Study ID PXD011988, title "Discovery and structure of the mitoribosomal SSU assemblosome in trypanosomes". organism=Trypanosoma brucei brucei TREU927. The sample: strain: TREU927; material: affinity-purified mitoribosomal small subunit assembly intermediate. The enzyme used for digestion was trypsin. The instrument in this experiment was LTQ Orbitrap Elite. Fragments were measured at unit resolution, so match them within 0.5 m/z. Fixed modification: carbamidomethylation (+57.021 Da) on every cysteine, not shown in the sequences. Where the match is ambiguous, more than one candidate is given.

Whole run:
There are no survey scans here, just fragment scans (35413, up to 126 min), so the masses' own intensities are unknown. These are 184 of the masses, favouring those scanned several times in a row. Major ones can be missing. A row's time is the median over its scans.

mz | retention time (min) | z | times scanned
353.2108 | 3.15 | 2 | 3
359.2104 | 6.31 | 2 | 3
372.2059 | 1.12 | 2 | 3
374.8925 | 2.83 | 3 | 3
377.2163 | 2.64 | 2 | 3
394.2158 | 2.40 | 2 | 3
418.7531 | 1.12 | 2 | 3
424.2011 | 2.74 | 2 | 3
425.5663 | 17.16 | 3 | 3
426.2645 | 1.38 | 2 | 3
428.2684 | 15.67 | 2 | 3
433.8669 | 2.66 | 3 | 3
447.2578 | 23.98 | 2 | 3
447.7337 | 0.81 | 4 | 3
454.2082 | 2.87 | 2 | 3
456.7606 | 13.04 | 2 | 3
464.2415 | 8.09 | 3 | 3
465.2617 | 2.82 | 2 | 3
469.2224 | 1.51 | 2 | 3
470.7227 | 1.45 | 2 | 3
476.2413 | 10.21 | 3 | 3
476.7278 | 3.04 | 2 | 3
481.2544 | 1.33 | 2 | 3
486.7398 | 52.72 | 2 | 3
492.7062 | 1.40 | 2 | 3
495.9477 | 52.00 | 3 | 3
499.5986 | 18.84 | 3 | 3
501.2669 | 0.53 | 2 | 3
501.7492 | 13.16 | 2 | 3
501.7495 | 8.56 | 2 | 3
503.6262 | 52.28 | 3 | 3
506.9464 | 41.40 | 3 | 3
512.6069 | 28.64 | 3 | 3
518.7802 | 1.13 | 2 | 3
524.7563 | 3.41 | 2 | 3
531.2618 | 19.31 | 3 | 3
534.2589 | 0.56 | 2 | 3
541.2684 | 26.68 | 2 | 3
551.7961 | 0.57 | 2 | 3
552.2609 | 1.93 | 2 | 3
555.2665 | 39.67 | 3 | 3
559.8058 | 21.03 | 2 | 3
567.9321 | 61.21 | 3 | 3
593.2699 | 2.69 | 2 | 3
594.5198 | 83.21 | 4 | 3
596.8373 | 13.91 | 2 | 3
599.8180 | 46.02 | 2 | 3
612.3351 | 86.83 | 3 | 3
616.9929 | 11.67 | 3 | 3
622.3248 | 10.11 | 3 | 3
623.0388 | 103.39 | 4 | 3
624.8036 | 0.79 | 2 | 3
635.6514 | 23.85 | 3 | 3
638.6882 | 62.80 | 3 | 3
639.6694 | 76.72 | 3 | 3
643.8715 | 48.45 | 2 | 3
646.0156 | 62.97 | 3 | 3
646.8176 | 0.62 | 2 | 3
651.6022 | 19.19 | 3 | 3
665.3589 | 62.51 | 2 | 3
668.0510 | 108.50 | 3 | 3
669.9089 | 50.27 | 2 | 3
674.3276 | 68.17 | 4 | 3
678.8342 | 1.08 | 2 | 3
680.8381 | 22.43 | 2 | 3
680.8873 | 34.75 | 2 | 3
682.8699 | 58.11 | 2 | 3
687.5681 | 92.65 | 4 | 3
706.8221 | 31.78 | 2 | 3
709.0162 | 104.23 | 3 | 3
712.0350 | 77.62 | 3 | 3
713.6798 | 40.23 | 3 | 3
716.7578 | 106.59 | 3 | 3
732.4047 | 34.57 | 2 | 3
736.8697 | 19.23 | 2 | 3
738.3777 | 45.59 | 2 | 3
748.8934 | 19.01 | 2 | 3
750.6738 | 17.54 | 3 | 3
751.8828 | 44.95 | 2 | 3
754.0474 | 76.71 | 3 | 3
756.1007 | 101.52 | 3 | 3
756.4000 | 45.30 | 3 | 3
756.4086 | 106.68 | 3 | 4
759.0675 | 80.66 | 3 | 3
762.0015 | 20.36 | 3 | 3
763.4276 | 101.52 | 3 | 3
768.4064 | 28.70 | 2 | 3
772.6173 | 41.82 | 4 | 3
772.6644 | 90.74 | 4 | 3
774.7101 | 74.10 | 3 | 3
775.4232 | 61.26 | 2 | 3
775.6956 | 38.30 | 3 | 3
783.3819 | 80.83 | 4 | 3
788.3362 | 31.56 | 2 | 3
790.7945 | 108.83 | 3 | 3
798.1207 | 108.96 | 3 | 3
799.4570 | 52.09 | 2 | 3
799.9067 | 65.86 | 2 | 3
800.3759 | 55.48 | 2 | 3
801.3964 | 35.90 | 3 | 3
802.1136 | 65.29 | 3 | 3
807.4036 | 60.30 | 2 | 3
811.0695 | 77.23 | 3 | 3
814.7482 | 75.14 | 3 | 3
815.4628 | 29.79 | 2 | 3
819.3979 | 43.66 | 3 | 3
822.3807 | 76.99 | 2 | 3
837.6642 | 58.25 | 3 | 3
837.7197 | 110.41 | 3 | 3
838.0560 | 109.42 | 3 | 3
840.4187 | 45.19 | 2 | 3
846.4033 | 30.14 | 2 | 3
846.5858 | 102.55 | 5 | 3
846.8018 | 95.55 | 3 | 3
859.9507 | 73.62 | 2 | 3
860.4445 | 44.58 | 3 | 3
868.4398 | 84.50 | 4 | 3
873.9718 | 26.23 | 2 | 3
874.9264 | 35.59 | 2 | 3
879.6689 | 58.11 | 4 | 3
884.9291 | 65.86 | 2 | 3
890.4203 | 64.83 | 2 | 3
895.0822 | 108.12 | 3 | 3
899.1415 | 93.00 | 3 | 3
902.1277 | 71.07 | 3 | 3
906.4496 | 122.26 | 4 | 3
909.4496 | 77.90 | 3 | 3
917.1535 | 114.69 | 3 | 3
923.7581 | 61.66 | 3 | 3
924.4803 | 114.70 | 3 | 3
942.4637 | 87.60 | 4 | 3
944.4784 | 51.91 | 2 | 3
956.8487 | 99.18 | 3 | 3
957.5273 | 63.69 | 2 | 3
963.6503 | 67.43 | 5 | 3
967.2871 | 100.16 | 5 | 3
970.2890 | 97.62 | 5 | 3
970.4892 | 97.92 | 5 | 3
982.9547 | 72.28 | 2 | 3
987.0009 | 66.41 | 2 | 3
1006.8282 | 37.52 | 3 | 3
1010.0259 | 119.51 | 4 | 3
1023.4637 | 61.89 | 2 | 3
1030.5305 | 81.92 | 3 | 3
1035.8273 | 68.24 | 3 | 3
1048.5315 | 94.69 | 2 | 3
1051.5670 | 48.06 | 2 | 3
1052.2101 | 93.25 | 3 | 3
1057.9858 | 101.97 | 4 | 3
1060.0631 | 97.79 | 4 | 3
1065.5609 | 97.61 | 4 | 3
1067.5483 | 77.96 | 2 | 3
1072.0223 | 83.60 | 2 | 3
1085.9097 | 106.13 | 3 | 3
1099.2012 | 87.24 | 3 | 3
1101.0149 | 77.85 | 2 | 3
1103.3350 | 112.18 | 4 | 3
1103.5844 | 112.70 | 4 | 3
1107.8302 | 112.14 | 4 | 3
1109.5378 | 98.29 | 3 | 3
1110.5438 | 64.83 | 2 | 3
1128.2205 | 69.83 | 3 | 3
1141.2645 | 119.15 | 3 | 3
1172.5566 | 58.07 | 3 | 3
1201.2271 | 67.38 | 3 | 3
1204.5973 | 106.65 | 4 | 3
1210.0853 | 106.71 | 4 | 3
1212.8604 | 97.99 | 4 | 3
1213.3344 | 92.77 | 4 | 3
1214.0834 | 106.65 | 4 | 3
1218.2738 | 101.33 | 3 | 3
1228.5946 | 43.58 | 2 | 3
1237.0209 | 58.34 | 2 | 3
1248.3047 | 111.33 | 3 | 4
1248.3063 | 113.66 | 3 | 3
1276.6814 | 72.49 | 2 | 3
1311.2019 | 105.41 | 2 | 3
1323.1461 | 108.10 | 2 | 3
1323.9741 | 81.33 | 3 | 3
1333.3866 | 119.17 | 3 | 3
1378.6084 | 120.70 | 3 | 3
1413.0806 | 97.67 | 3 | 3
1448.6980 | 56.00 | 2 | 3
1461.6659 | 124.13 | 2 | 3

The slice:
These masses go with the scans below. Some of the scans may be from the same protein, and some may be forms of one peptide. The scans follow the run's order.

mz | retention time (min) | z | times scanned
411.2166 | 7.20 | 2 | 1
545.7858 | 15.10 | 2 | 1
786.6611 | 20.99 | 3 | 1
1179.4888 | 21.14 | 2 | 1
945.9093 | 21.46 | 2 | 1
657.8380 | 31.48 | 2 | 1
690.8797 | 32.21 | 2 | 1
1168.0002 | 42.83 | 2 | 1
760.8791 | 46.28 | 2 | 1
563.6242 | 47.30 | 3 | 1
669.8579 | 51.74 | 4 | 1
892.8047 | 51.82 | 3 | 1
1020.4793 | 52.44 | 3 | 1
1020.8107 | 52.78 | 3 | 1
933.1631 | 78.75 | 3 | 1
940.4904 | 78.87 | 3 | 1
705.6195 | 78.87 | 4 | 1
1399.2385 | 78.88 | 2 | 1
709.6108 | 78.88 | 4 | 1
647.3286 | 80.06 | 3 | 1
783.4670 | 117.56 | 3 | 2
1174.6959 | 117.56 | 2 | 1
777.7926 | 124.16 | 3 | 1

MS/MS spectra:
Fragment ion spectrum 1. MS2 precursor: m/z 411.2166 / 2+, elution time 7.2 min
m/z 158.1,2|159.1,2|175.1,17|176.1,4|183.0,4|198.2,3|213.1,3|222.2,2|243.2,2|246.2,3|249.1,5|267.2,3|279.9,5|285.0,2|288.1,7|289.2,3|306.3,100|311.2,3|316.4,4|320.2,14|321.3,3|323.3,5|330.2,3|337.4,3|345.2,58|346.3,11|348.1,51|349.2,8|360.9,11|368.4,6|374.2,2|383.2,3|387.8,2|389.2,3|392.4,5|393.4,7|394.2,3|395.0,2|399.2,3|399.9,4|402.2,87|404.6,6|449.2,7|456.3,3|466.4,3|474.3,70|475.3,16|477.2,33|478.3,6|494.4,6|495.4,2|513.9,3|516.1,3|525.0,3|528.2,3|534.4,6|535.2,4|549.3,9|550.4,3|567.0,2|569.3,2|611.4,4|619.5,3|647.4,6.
Proposed peptides: {"[Gln->pyro-Glu]-QVHEGLR": 0.80}
From: SAM-dependent MTase RsmB/NOP-type domain-containing protein (Tb11.01.8230, Q381D3), if the peptide is right
Peak annotations: y1-NH3 = 158.1, y1 = 175.1, y2 = 288.1, y5++ = 306.3, a3 = 320.2, b3-H2O = 330.2, y3 = 345.2, b3 = 348.1, precursor-H2O++ = 402.2, y4-H2O = 456.3, y4 = 474.3, y4 iso1 = 475.3, b4 = 477.2, b4 iso1 = 478.3, y5 = 611.4, b6 = 647.4

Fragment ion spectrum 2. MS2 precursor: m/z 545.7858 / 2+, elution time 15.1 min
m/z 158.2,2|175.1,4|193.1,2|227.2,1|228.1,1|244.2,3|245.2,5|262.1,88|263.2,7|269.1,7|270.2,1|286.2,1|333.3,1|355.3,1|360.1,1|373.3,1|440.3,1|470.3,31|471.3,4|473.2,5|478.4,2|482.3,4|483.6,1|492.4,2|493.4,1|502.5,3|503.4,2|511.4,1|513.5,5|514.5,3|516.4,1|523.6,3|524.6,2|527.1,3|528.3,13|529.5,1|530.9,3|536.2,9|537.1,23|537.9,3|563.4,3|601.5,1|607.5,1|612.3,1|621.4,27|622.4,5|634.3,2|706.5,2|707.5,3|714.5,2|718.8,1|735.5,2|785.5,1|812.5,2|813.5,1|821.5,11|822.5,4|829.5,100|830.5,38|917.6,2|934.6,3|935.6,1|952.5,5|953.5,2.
Proposed peptides: {"RVVDMLDSR": 0.99}
From: SAM-dependent MTase RsmB/NOP-type domain-containing protein (Tb11.01.8230, Q381D3)
Peak annotations: y1-NH3 = 158.2, y1 = 175.1, y2-H2O = 244.2, y2-NH3 = 245.2, y2 = 262.1, b4 = 470.3, b4 iso1 = 471.3, y4-NH3 = 473.2, precursor-H2O++ = 537.1, y5 = 621.4, y5 iso1 = 622.4, b7-NH3 = 812.5, b7-NH3 iso1 = 813.5, b7 = 829.5, b7 iso1 = 830.5, y8 = 934.6, y8 iso1 = 935.6

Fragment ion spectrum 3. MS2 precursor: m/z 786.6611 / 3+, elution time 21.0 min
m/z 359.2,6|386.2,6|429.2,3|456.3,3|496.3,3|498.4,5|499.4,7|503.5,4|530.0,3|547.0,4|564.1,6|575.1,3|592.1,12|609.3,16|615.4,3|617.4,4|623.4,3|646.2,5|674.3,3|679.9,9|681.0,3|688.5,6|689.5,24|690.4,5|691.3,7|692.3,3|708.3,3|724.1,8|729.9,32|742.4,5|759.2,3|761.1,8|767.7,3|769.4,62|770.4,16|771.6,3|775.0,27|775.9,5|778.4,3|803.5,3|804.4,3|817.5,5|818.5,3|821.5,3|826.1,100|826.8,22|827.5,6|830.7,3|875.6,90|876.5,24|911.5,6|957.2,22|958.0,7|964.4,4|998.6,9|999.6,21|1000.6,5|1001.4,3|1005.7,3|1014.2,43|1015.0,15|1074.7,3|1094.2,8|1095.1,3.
Proposed peptides: {"GNCNYVLCCPDTTADGCKPR": 0.99}
From: SAM-dependent MTase RsmB/NOP-type domain-containing protein (Tb11.01.8230, Q381D3)
Peak annotations: b5-NH3 = 592.1, y11++ or b5 = 609.3, y5 = 617.4, y12++ = 689.5, b6 = 708.3, y18+++ = 729.9, y13++ = 769.4, b7 = 821.5, y14++ = 826.1, y15++ = 875.6, y16++ = 957.2, y17++ = 1014.2, y18++ = 1094.2

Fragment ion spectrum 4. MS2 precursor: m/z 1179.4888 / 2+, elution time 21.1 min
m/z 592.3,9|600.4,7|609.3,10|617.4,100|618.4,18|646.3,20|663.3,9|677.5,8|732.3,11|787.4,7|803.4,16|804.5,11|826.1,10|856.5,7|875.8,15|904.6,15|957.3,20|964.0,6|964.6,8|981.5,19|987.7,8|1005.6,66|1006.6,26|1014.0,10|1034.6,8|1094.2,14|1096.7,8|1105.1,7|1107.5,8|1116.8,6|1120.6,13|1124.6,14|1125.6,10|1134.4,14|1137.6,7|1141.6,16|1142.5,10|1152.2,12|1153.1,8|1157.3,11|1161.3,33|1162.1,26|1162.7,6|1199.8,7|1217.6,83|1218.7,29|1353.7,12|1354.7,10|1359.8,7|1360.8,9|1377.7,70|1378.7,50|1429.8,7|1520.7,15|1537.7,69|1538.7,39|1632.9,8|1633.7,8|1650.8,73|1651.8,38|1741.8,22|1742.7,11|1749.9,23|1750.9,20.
Same neutral mass as scan 3, at another charge and at about the same time. Recurring here: that scan's y5, y14++, y16++, y17++ and y18++.
Proposed peptides: {"GNCNYVLCCPDTTADGCKPR": 0.99}
From: SAM-dependent MTase RsmB/NOP-type domain-containing protein (Tb11.01.8230, Q381D3)
Peak annotations: b5-NH3 = 592.3, b5 = 609.3, y5 = 617.4, y5 iso1 = 618.4, y6 = 732.3, y7 or b7-H2O = 803.4, y14++ = 826.1, y8 = 904.6, y16++ = 957.3, b8 = 981.5, y9-H2O = 987.7, y9 = 1005.6, y9 iso1 = 1006.6, y17++ = 1014.0, y18++ = 1094.2, y10 = 1120.6, b9-NH3 = 1124.6, b9-NH3 iso1 = 1125.6, b9 = 1141.6, b9 iso1 = 1142.5, y11-H2O = 1199.8, y11 = 1217.6, y11 iso1 = 1218.7, b11 = 1353.7, b11 iso1 = 1354.7, y12-H2O = 1359.8, y12 = 1377.7, y12 iso1 = 1378.7, y13-NH3 = 1520.7, y13 = 1537.7, y13 iso1 = 1538.7, y14-H2O = 1632.9, y14 = 1650.8, y14 iso1 = 1651.8, b15 = 1741.8, b15 iso1 = 1742.7, y15 = 1749.9, y15 iso1 = 1750.9

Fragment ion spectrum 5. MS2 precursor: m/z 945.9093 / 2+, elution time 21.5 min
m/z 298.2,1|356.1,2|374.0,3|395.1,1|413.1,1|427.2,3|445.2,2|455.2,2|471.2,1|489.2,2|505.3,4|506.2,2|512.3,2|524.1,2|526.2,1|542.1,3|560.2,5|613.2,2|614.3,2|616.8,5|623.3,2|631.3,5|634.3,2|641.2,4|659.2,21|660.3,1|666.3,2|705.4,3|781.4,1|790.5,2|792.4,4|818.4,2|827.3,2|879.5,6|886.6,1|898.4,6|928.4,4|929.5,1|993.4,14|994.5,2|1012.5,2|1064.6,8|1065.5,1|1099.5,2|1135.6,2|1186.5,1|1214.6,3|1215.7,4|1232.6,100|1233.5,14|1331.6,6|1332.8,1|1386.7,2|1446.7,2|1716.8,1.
Proposed peptides: {"ADEEDVPAANSSAEGCLR": 0.99}
From: SAM-dependent MTase RsmB/NOP-type domain-containing protein (Tb11.01.8230, Q381D3)
Peak annotations: b4-H2O = 427.2, b4 = 445.2, y4 = 505.3, b5-H2O = 542.1, b5 = 560.2, y12++ = 616.8, a6 = 631.3, y5 = 634.3, b6-H2O = 641.2, b6 = 659.2, b6 iso1 = 660.3, y6 = 705.4, y7 = 792.4, b8 = 827.3, y8 = 879.5, b9 = 898.4, y9 = 993.4, b10 = 1012.5, y10 = 1064.6, y10 iso1 = 1065.5, b11 = 1099.5, y11 = 1135.6, b12 = 1186.5, y12-H2O = 1214.6, y12-NH3 = 1215.7, y12 = 1232.6, y12 iso1 = 1233.5, y13 = 1331.6, y13 iso1 = 1332.8, b17 = 1716.8

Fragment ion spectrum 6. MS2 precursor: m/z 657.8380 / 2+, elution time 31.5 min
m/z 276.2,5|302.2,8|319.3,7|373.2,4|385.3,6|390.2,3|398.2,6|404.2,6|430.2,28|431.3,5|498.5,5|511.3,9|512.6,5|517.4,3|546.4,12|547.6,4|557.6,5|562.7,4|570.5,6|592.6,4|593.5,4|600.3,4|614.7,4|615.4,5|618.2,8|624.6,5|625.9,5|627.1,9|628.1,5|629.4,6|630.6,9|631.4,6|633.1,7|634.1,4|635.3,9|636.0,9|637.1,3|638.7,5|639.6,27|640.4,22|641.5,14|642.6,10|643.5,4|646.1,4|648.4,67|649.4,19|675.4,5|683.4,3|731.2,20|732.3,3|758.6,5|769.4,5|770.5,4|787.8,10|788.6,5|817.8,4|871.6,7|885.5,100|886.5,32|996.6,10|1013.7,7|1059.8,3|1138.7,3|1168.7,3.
Proposed peptides: {"GPFQPLEGVQDK": 0.99}
From: SAM-dependent MTase RsmB/NOP-type domain-containing protein (Tb11.01.8230, Q381D3)
Peak annotations: b3 = 302.2, y3-NH3 = 373.2, y3 = 390.2, b4 = 430.2, b4 iso1 = 431.3, y5 = 546.4, y5 iso1 = 547.6, y11++ = 629.4, b6 = 640.4, precursor-H2O++ = 648.4, y6 = 675.4, b7 = 769.4, y8 = 885.5, y8 iso1 = 886.5, y9-NH3 = 996.6, y9 = 1013.7, b11 = 1168.7

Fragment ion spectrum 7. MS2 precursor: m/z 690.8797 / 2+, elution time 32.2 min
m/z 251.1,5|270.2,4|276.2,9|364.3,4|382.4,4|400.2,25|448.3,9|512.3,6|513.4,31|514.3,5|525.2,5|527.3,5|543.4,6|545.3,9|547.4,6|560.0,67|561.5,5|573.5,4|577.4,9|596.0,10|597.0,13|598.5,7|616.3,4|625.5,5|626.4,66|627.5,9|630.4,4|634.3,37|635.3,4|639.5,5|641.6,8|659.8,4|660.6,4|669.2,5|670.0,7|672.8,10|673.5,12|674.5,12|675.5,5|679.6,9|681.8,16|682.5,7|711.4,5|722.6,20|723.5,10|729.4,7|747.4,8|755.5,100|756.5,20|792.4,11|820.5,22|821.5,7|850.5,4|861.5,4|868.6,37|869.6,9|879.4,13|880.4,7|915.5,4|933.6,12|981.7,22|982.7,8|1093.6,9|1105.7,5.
Proposed peptides: {"VYHLIPLPEGDK": 0.99}
From: SAM-dependent MTase RsmB/NOP-type domain-containing protein (Tb11.01.8230, Q381D3)
Peak annotations: b3-H2O = 382.4, b3 = 400.2, y4 = 448.3, b4 = 513.4, b4 iso1 = 514.3, y5-H2O = 527.3, y5 = 545.3, y10++ = 560.0, a5 = 598.5, b5 = 626.4, b5 iso1 = 627.5, y11++ = 641.6, precursor-H2O++ = 681.8, b6 = 723.5, y7 = 755.5, y7 iso1 = 756.5, y8-H2O = 850.5, y8 = 868.6, y8 iso1 = 869.6, b8 = 933.6, y9 = 981.7, y9 iso1 = 982.7

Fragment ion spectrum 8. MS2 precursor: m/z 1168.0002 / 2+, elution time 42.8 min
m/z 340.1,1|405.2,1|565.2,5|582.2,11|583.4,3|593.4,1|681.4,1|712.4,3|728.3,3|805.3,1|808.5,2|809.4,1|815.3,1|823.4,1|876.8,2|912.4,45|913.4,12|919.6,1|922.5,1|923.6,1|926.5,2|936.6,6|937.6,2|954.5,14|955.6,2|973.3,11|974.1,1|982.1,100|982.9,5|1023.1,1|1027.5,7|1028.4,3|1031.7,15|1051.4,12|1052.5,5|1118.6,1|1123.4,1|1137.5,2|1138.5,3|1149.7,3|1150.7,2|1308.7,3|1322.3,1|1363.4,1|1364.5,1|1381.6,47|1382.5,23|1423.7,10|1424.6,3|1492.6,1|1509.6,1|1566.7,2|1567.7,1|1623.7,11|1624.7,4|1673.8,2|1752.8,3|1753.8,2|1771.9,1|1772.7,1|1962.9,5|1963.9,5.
Proposed peptides: {"SWVPLEGGQPEQDPSYCDDR": 0.99}
From: SAM-dependent MTase RsmB/NOP-type domain-containing protein (Tb11.01.8230, Q381D3)
Peak annotations: y3 = 405.2, y4 = 565.2, b5 = 583.4, b6 = 712.4, y5 = 728.3, b8-H2O = 808.5, b8-H2O iso1 = 809.4, y6 = 815.3, y15++ = 876.8, y7 = 912.4, y7 iso1 = 913.4, b9-H2O = 936.6, b9 = 954.5, b9 iso1 = 955.6, y17-H2O++ or y17-NH3++ = 973.3, y17++ = 982.1, y8 = 1027.5, y8 iso1 = 1028.4, y18++ = 1031.7, b10 = 1051.4, b10 iso1 = 1052.5, y9-NH3 = 1138.5, b12 = 1308.7, y11 = 1381.6, y11 iso1 = 1382.5, b13 = 1423.7, b13 iso1 = 1424.6, y14 = 1623.7, y14 iso1 = 1624.7, y17 = 1962.9, y17 iso1 = 1963.9

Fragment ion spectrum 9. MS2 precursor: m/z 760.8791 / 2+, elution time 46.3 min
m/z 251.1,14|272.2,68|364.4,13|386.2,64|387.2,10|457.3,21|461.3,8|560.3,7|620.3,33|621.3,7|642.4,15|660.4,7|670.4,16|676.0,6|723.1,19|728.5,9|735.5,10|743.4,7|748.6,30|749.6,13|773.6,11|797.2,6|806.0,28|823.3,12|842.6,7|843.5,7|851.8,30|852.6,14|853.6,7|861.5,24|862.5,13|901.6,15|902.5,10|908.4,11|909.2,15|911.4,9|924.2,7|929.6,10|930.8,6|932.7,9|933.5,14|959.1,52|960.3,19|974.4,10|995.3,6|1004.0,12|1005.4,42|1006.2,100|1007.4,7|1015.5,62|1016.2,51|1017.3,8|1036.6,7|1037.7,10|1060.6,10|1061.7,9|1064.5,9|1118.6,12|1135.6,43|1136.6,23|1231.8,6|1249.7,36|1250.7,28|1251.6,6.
Proposed peptides: {"SELMQALQYANPR": 0.99}
From: SAM-dependent MTase RsmB/NOP-type domain-containing protein (Tb11.01.8230, Q381D3)
Peak annotations: y2 = 272.2, y3 = 386.2, y3 iso1 = 387.2, y4 = 457.3, b4 = 461.3, y5 = 620.3, y5 iso1 = 621.3, b6-H2O = 642.4, b6 = 660.4, y7-H2O = 843.5, y7 = 861.5, y7 iso1 = 862.5, b8 = 901.6, b8 iso1 = 902.5, y8 = 932.7, a9 = 1036.6, y9 = 1060.6, b9 = 1064.5, b10-NH3 = 1118.6, b10 = 1135.6, b10 iso1 = 1136.6, b11 = 1249.7, b11 iso1 = 1250.7

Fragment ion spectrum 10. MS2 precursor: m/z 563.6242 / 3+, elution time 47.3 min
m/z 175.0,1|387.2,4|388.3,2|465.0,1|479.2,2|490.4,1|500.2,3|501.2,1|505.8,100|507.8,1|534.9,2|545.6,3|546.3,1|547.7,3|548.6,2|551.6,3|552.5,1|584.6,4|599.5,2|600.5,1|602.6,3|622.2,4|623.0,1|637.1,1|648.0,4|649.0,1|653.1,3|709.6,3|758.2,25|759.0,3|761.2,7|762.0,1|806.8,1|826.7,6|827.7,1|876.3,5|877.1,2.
Proposed peptides: {"SSPLTIGHMYWLQR": 0.99}
From: SAM-dependent MTase RsmB/NOP-type domain-containing protein (Tb11.01.8230, Q381D3)
Peak annotations: y12+++ = 505.8, y8++ = 545.6, b6 = 599.5, b6 iso1 = 600.5, y10++ = 653.1, y11++ = 709.6, y12++ or b13++ = 758.2

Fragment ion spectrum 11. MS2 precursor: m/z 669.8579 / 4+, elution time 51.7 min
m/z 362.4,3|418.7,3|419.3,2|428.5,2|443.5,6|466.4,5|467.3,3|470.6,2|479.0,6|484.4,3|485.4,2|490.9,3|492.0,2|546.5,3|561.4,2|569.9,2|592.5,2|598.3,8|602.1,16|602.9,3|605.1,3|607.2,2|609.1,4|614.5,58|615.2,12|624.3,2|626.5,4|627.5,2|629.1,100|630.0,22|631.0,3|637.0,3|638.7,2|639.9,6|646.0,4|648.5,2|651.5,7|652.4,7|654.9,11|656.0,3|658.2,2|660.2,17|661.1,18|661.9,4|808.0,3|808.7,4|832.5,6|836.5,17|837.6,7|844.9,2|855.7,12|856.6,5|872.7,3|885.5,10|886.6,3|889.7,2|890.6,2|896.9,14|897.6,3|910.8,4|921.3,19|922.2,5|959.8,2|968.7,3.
Compared with scan 6, the neutral mass is about 1361.74 Da heavier. Shared peaks include that scan's y5, y8 and y11++.
Proposed peptides: {"VYHLIPLPEGDKGPFQPLEGVQDK": 0.90}
From: SAM-dependent MTase RsmB/NOP-type domain-containing protein (Tb11.01.8230, Q381D3)
Peak annotations: y5 = 546.5, b16+++ or a5 = 598.3, y17+++ = 614.5, b5 = 626.5, b5 iso1 = 627.5, y11++ = 629.1, y15++ = 808.0, b7 = 836.5, b7 iso1 = 837.6, y8 = 885.5, y8 iso1 = 886.6, b16++ = 896.9, y17++ = 921.3

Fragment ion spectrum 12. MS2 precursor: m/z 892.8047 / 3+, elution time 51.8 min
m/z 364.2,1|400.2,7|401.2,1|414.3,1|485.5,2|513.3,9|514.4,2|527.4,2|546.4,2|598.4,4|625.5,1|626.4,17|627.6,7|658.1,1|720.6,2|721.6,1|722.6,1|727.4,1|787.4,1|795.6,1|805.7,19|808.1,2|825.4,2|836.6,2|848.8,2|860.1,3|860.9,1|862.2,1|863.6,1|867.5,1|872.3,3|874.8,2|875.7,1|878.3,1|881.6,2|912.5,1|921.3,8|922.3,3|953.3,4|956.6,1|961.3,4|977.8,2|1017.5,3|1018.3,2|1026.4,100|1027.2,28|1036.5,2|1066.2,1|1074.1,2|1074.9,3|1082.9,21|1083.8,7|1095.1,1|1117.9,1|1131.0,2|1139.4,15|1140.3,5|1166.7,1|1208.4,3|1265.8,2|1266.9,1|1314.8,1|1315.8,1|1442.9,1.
The same neutral mass as scan 11, at another charge and at about the same time. The peaks in common include that scan's b5, y5 and y17++.
Proposed peptides: {"VYHLIPLPEGDKGPFQPLEGVQDK": 0.99}
From: SAM-dependent MTase RsmB/NOP-type domain-containing protein (Tb11.01.8230, Q381D3)
Peak annotations: b3 = 400.2, b3 iso1 = 401.2, b4 = 513.3, b4 iso1 = 514.4, y5 = 546.4, b5 = 626.4, b5 iso1 = 627.6, y22+++ = 805.7, y23+++ = 860.1, y17++ = 921.3, y19++ = 1026.4, y20++ = 1082.9, y21++ = 1139.4, b23++ = 1265.8

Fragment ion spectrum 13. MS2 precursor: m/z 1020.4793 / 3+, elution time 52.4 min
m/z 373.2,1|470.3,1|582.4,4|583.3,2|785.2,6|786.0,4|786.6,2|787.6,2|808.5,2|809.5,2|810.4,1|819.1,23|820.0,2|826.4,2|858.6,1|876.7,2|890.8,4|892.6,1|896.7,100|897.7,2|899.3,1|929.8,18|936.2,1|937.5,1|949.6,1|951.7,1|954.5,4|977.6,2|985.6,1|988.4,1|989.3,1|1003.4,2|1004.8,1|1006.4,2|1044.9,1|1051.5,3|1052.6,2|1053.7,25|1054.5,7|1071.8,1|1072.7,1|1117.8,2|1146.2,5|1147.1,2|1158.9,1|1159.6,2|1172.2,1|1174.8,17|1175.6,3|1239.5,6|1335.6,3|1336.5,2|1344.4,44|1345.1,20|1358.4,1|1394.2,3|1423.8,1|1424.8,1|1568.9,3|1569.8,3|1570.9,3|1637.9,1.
Relative to scan 8, this peptide measures about 724.43 Da heavier. The peaks in common include that scan's b9 and b10. Shifted by that mass, divided by the ion's charge: scan 8's y15++ to 1239.5 (y22++ here), y17++ to 1344.4 (y24++ here).
Proposed peptides: {"SWVPLEGGQPEQDPSYCDDRIVADVAR": 0.99}
From: SAM-dependent MTase RsmB/NOP-type domain-containing protein (Tb11.01.8230, Q381D3)
Peak annotations: y14++ = 819.1, y24+++ = 896.7, y25+++ = 929.8, b9 = 954.5, b10 = 1051.5, b10 iso1 = 1052.6, y18++ = 1053.7, y20++ = 1146.2, y21++ = 1174.8, y22++ = 1239.5, y24++ = 1344.4

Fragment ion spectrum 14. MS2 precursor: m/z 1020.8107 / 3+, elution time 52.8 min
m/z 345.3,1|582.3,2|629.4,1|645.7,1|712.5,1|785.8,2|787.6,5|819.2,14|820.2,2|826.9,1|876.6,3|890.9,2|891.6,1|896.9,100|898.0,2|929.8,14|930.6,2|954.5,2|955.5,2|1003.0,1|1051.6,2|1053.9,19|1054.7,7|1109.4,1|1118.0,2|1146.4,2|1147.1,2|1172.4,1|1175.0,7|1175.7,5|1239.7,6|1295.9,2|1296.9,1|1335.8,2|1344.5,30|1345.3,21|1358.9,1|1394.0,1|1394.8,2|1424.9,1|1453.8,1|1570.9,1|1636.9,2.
Relative to scan 13, the neutral mass is about 0.99 Da heavier. Recurring here: that scan's b9, y14++, y18++, y21++, y22++, y24++, y24+++ and y25+++.
Proposed peptides: {"SWVPLEGGQPEQ[Deamidated]DPSYCDDRIVADVAR": 0.65, "SWVPLEGGQ[Deamidated]PEQDPSYCDDRIVADVAR": 0.20}
From: SAM-dependent MTase RsmB/NOP-type domain-containing protein (Tb11.01.8230, Q381D3), if the peptide is right
Peak annotations (first sequence): y14++ = 819.2, y15++ = 876.6, y24+++ = 896.9, y25+++ = 929.8, b9 = 954.5, b9 iso1 = 955.5, y18++ = 1053.9, y21++ = 1175.0, y22++ = 1239.7, y24++ = 1344.5, y14 = 1636.9

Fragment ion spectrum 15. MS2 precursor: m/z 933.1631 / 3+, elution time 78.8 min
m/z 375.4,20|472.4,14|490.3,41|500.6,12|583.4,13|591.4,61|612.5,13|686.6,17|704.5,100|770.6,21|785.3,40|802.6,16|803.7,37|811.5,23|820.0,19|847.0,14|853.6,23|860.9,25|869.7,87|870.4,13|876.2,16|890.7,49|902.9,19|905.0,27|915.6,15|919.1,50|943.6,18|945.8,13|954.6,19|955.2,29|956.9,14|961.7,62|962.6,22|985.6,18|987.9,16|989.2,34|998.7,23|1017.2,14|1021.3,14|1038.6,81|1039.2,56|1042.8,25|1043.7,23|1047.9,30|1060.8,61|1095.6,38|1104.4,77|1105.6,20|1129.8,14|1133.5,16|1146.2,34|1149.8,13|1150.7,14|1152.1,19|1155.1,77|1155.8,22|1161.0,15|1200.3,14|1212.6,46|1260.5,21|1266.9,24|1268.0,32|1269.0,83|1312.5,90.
Proposed peptides: {"VVYATHSLNPLENEAVVASVLTDLSR": 0.90}
From: SAM-dependent MTase RsmB/NOP-type domain-containing protein (Tb11.01.8230, Q381D3)
Peak annotations: y3 = 375.4, y4-H2O = 472.4, y4 = 490.3, y5 = 591.4, y6 = 704.5, y7 = 803.7, b15++ = 820.0, b8-H2O = 853.6, b16++ = 869.7, y8 = 890.7, b17++ = 919.1, y9-H2O = 943.6, b18-H2O++ = 945.8, b18++ = 954.6, y9 = 961.7, y9 iso1 = 962.6, b9 = 985.6, b19-H2O++ = 989.2, b20-H2O++ = 1038.6, b20++ = 1047.9, y10 = 1060.8, b21++ = 1104.4, b23++ = 1212.6, b24++ = 1269.0, b25++ = 1312.5

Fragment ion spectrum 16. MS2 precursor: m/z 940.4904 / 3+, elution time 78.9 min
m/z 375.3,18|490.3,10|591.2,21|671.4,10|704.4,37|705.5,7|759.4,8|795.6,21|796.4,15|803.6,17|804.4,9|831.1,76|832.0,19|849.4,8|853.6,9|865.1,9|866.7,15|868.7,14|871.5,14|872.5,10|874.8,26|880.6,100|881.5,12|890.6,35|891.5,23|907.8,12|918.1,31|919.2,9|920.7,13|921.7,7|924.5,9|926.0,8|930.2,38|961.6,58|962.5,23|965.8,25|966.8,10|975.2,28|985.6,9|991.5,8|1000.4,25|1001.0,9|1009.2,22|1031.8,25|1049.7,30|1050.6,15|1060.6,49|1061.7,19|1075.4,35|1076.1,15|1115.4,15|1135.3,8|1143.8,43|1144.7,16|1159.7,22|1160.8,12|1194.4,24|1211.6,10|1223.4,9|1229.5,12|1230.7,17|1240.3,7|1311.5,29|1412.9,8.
Compared with scan 15, this peptide measures about 21.98 Da heavier. Shared peaks include scan 15's y3, y4, y5, y6, y7, y8, y9 and y10. Moved by the same mass, divided by the ion's charge: that scan's b15++ to 831.1, b16++ to 880.6, b17++ to 930.2, b21++ to 1115.4, b23++ to 1223.4.
Proposed peptides: {"VVYATHSLNPLENEAVVASVLTDLSR and a sodium ion in place of a proton (+21.982 Da), position not fixed by the fragments": 0.90}
From: SAM-dependent MTase RsmB/NOP-type domain-containing protein (Tb11.01.8230, Q381D3)
Peak annotations: y3 = 375.3, y4 = 490.3, y5 = 591.2, b6 = 671.4, y6 = 704.4, y6 iso1 = 705.5, b14++ = 795.6, y7 = 803.6, y7 iso1 = 804.4, b15++ = 831.1, b8-H2O = 853.6, b8 = 871.5, y24+++ = 874.8, b16++ = 880.6, y8 = 890.6, y8 iso1 = 891.5, y25+++ = 907.8, y17++ = 918.1, b17++ = 930.2, y9 = 961.6, y9 iso1 = 962.5, y18++ = 975.2, b9 = 985.6, b19++ = 1009.2, y19++ = 1031.8, b20-H2O++ = 1049.7, y10 = 1060.6, y10 iso1 = 1061.7, y20++ = 1075.4, b21++ = 1115.4, y21++ = 1143.8, y11 = 1159.7, y11 iso1 = 1160.8, y22++ = 1194.4, b23++ = 1223.4, y23++ = 1229.5, y12 = 1230.7, y24++ = 1311.5

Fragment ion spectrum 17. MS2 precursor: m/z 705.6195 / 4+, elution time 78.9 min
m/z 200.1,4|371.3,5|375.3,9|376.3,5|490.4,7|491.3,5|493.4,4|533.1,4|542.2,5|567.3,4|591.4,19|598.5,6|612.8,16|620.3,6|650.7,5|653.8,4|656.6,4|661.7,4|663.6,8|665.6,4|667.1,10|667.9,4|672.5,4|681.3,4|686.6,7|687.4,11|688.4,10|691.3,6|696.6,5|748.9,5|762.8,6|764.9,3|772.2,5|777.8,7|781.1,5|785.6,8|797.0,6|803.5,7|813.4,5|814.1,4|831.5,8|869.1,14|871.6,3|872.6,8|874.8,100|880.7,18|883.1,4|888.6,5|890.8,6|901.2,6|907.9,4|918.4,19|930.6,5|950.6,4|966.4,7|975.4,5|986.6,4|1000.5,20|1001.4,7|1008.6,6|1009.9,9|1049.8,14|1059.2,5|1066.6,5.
The same neutral mass as scan 16, at another charge and at about the same time. A modification may sit on another residue here, which would move the fragments between the two sites. Shared peaks include that scan's b16++, y3, y4, y5, y7, y17++ and y24+++.
Proposed peptides: {"VVYATHSLNPLENEAVVASVLTDLSR + a sodium ion in place of a proton (+21.982 Da) (site open)": 0.90}
From: SAM-dependent MTase RsmB/NOP-type domain-containing protein (Tb11.01.8230, Q381D3)
Peak annotations: y3 = 375.3, y4 = 490.4, y5 = 591.4, y6-H2O = 686.6, y6-NH3 = 687.4, y7-H2O = 785.6, y7 = 803.5, y24+++ = 874.8, b16++ = 880.7, y17++ = 918.4, b19-H2O++ or b19-NH3++ = 1000.5, b20-H2O++ = 1049.8

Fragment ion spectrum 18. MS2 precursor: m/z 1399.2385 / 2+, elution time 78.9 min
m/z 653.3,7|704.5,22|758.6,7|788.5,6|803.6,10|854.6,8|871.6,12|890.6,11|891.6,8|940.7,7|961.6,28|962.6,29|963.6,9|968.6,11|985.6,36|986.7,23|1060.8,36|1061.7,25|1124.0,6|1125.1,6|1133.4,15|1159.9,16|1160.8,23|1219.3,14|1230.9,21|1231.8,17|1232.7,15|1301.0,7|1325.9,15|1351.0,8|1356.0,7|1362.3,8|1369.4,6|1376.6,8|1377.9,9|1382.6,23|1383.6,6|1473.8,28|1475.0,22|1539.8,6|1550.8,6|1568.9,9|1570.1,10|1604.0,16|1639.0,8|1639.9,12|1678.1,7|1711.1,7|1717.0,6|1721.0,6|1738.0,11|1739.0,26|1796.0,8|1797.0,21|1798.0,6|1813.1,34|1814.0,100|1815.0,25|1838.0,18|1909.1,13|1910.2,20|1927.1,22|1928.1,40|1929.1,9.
The same neutral mass as scan 15, at another charge and at about the same time. The peaks in common include that scan's b9, y6, y7, y8, y9 and y10.
Proposed peptides: {"VVYATHSLNPLENEAVVASVLTDLSR": 0.90}
From: SAM-dependent MTase RsmB/NOP-type domain-containing protein (Tb11.01.8230, Q381D3)
Peak annotations: b6-H2O = 653.3, y6 = 704.5, b7 = 758.6, y7 = 803.6, b8-NH3 = 854.6, b8 = 871.6, y8 = 890.6, y8 iso1 = 891.6, y9 = 961.6, b9-NH3 = 968.6, b9 = 985.6, b9 iso1 = 986.7, y10 = 1060.8, y10 iso1 = 1061.7, y11 = 1159.9, y12 = 1230.9, y12 iso1 = 1231.8, y14 = 1473.8, y14 iso1 = 1475.0, a14 = 1539.8, b14-NH3 = 1550.8, b15 = 1639.0, b16-NH3 = 1721.0, b16 = 1738.0, y17-NH3 = 1796.0, y17 = 1813.1, y18-H2O = 1909.1, y18-NH3 = 1910.2, y18 = 1927.1

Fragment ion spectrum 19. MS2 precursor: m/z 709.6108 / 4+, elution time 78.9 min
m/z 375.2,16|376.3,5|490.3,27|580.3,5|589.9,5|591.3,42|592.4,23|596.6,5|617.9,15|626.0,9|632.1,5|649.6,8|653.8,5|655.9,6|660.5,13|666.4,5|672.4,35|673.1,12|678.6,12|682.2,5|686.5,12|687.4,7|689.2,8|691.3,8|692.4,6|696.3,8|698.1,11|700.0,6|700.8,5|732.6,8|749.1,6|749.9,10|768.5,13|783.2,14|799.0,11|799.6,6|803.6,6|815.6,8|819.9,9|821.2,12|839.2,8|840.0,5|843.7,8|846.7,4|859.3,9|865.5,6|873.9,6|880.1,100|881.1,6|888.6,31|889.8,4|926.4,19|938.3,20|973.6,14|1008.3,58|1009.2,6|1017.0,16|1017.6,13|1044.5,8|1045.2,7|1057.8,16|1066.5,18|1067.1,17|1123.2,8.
Compared with scan 15, the neutral mass is about 37.95 Da heavier. The peaks in common include that scan's y3, y4 and y5. Moved by the same mass, divided by the ion's charge: scan 15's b16++ to 888.6, b17++ to 938.3, b18++ to 973.6, b20++ to 1066.5, b21++ to 1123.2.
Proposed peptides: {"VVYATHSLNPLENEAVVASVLTDLSR with a calcium ion in place of two protons (+37.947 Da); the site is not settled": 0.90}
From: SAM-dependent MTase RsmB/NOP-type domain-containing protein (Tb11.01.8230, Q381D3)
Peak annotations: y3 = 375.2, y3 iso1 = 376.3, y4 = 490.3, y5 = 591.3, y6-H2O = 686.5, y15++ = 821.2, b16++ = 888.6, y17++ = 926.4, b17++ = 938.3, b18++ = 973.6, b19-H2O++ = 1008.3, b19++ = 1017.0, b20++ = 1066.5, b21++ = 1123.2

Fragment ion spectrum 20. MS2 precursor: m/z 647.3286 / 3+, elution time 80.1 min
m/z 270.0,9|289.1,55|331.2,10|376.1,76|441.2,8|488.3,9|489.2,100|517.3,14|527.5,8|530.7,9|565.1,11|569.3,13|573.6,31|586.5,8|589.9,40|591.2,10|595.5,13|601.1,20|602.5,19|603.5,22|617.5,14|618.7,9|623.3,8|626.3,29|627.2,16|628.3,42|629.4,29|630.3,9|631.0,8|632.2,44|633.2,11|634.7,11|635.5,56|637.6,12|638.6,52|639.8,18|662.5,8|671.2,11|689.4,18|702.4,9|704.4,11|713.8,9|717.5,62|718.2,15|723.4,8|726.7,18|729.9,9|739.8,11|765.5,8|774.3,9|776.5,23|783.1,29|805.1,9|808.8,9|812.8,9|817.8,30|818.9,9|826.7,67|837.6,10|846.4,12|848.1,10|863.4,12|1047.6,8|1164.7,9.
Proposed peptides: {"EAFDTDALTSLSSIISGGR": 0.90}
From: SAM-dependent MTase RsmB/NOP-type domain-containing protein (Tb11.01.8230, Q381D3)
Peak annotations: y3 = 289.1, y4 = 376.1, y5 = 489.2, b10-H2O++ = 517.3, y6 = 602.5, b12-H2O++ = 617.5, y13-NH3++ = 623.3, b12++ = 626.3, y7 = 689.4, b14-H2O++ = 717.5, y8 = 776.5, b15++ = 783.1, b16++ = 826.7, b8 = 863.4, b11 = 1164.7

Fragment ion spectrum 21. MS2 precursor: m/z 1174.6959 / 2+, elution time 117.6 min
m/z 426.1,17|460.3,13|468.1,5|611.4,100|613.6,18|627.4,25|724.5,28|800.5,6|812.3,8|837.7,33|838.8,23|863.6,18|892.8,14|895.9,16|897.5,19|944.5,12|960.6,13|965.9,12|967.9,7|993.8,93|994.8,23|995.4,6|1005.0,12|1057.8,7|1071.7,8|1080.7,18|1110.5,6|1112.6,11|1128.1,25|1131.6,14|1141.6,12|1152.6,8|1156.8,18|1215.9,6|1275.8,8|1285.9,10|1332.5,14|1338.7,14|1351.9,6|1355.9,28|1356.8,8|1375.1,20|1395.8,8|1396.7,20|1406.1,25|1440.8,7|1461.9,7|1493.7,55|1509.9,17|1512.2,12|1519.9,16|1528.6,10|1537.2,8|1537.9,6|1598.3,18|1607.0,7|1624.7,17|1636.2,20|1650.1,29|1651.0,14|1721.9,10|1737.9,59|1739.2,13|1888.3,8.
Proposed peptides: {"QVAADTLIDSDLLGVLIPLLLR": 0.90}
From: SAM-dependent MTase RsmB/NOP-type domain-containing protein (Tb11.01.8230, Q381D3)
Peak annotations: b5-NH3 = 468.1, y5 = 611.4, y6 = 724.5, b8 = 812.3, y7 = 837.7, y9 = 993.8, y9 iso1 = 994.8, y21++ = 1110.5, b11-NH3 = 1112.6, b13-NH3 = 1338.7, b13 = 1355.9, b13 iso1 = 1356.8, b14-NH3 = 1395.8, b15-H2O = 1493.7, y14-NH3 = 1519.9, b16-H2O = 1607.0, b16 = 1624.7, y15 = 1650.1, y15 iso1 = 1651.0, b17 = 1737.9

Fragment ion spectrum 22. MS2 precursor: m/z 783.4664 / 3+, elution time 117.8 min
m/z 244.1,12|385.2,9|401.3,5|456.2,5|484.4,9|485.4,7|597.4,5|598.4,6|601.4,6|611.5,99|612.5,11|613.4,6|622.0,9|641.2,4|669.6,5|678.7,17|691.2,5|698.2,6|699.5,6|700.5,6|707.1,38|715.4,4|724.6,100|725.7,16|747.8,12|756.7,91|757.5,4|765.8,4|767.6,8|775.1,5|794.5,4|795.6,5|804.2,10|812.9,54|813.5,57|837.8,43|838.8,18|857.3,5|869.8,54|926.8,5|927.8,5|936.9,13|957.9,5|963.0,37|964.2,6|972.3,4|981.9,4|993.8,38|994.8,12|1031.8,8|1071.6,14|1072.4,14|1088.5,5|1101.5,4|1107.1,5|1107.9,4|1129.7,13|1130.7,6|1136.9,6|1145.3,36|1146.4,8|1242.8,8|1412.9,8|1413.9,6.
Same neutral mass as scan 21, in a different charge state and at about the same time. Shared peaks include scan 21's y5, y6, y7 and y9.
Proposed peptides: {"QVAADTLIDSDLLGVLIPLLLR": 0.99}
From: SAM-dependent MTase RsmB/NOP-type domain-containing protein (Tb11.01.8230, Q381D3)
Peak annotations: y5 = 611.5, y5 iso1 = 612.5, b12++ = 622.0, b13-H2O++ = 669.6, b13++ = 678.7, b14-H2O++ = 698.2, b7 = 699.5, b14++ = 707.1, y6 = 724.6, y6 iso1 = 725.7, b15-H2O++ = 747.8, b15++ = 756.7, b8-H2O = 794.5, b8-NH3 = 795.6, b16-H2O++ = 804.2, b16++ = 812.9, y7 = 837.8, y7 iso1 = 838.8, b17++ = 869.8, y8 = 936.9, y9 = 993.8, y9 iso1 = 994.8, b11 = 1129.7, b11 iso1 = 1130.7, b12 = 1242.8, b14 = 1412.9, b14 iso1 = 1413.9

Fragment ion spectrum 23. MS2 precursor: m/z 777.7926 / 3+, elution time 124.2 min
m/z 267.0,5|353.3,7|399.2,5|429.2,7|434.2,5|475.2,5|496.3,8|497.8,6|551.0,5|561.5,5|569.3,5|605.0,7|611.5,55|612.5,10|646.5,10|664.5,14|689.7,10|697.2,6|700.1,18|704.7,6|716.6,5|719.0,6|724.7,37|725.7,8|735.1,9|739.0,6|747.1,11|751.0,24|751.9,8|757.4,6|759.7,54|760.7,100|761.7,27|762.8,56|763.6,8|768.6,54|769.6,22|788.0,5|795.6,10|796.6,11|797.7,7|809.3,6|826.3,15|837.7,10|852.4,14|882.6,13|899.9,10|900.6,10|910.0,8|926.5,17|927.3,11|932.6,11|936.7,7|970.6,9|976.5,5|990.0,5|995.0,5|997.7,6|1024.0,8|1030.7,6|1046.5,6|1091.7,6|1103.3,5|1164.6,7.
Relative to scan 21, this peptide measures about 17.02 Da lighter. The peaks in common include that scan's y5, y6 and y7. Shifted by that mass: that scan's b8 to 795.6.
Proposed peptides: {"[Gln->pyro-Glu]-QVAADTLIDSDLLGVLIPLLLR": 0.98}
From: SAM-dependent MTase RsmB/NOP-type domain-containing protein (Tb11.01.8230, Q381D3)
Peak annotations: b4 = 353.3, b6 = 569.3, y5 = 611.5, y5 iso1 = 612.5, b7-H2O = 664.5, b14-H2O++ = 689.7, y6 = 724.7, y6 iso1 = 725.7, b15-H2O++ = 739.0, y14++ = 768.6, b8 = 795.6, y7 = 837.7, b17-H2O++ = 852.4, b18-H2O++ = 900.6, y17++ = 932.6, y8 = 936.7, b10 = 997.7

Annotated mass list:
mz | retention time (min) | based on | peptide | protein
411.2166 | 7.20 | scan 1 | [Gln->pyro-Glu]-QVHEGLR (uncertain) | SAM-dependent MTase RsmB/NOP-type domain-containing protein (Q381D3), if the peptide is right
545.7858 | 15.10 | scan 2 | RVVDMLDSR | SAM-dependent MTase RsmB/NOP-type domain-containing protein (Q381D3)
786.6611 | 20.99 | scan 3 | GNCNYVLCCPDTTADGCKPR | SAM-dependent MTase RsmB/NOP-type domain-containing protein (Q381D3)
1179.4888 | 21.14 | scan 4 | GNCNYVLCCPDTTADGCKPR | SAM-dependent MTase RsmB/NOP-type domain-containing protein (Q381D3)
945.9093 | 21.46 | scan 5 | ADEEDVPAANSSAEGCLR | SAM-dependent MTase RsmB/NOP-type domain-containing protein (Q381D3)
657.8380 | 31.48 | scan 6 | GPFQPLEGVQDK | SAM-dependent MTase RsmB/NOP-type domain-containing protein (Q381D3)
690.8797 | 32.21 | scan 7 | VYHLIPLPEGDK | SAM-dependent MTase RsmB/NOP-type domain-containing protein (Q381D3)
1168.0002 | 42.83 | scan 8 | SWVPLEGGQPEQDPSYCDDR | SAM-dependent MTase RsmB/NOP-type domain-containing protein (Q381D3)
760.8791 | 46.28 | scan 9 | SELMQALQYANPR | SAM-dependent MTase RsmB/NOP-type domain-containing protein (Q381D3)
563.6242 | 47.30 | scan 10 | SSPLTIGHMYWLQR | SAM-dependent MTase RsmB/NOP-type domain-containing protein (Q381D3)
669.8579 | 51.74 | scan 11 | VYHLIPLPEGDKGPFQPLEGVQDK | SAM-dependent MTase RsmB/NOP-type domain-containing protein (Q381D3)
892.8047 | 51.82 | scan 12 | VYHLIPLPEGDKGPFQPLEGVQDK | SAM-dependent MTase RsmB/NOP-type domain-containing protein (Q381D3)
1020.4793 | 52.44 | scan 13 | SWVPLEGGQPEQDPSYCDDRIVADVAR | SAM-dependent MTase RsmB/NOP-type domain-containing protein (Q381D3)
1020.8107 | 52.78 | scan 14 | SWVPLEGGQPEQ[Deamidated]DPSYCDDRIVADVAR (uncertain) | SAM-dependent MTase RsmB/NOP-type domain-containing protein (Q381D3), if the peptide is right
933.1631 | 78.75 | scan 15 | VVYATHSLNPLENEAVVASVLTDLSR | SAM-dependent MTase RsmB/NOP-type domain-containing protein (Q381D3)
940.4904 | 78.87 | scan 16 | VVYATHSLNPLENEAVVASVLTDLSR + a sodium ion in place of a proton (+21.982 Da) (site open) | SAM-dependent MTase RsmB/NOP-type domain-containing protein (Q381D3)
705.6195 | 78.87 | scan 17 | VVYATHSLNPLENEAVVASVLTDLSR plus a sodium ion in place of a proton (+21.982 Da), site not determined | SAM-dependent MTase RsmB/NOP-type domain-containing protein (Q381D3)
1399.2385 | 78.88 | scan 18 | VVYATHSLNPLENEAVVASVLTDLSR | SAM-dependent MTase RsmB/NOP-type domain-containing protein (Q381D3)
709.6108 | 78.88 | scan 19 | VVYATHSLNPLENEAVVASVLTDLSR with a calcium ion in place of two protons (+37.947 Da) (unlocalised) | SAM-dependent MTase RsmB/NOP-type domain-containing protein (Q381D3)
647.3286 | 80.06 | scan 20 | EAFDTDALTSLSSIISGGR | SAM-dependent MTase RsmB/NOP-type domain-containing protein (Q381D3)
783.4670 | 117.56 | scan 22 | QVAADTLIDSDLLGVLIPLLLR | SAM-dependent MTase RsmB/NOP-type domain-containing protein (Q381D3)
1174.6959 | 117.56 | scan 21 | QVAADTLIDSDLLGVLIPLLLR | SAM-dependent MTase RsmB/NOP-type domain-containing protein (Q381D3)
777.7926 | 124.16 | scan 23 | [Gln->pyro-Glu]-QVAADTLIDSDLLGVLIPLLLR | SAM-dependent MTase RsmB/NOP-type domain-containing protein (Q381D3)

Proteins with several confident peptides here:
- Scans 2, 3, 4, 5, 6, 7, 8, 9, 10, 11, 12, 13, 15, 16, 17, 18, 19, 20, 21, 22 and 23: 13 peptides of SAM-dependent MTase RsmB/NOP-type domain-containing protein (Tb11.01.8230, Q381D3). These scans cover residues 308-343, 424-441, 476-495, 535-547, 551-576, 582-624, 629-655 and 752-760 of its 1068 residues. Scans 1 and 14 may belong here too.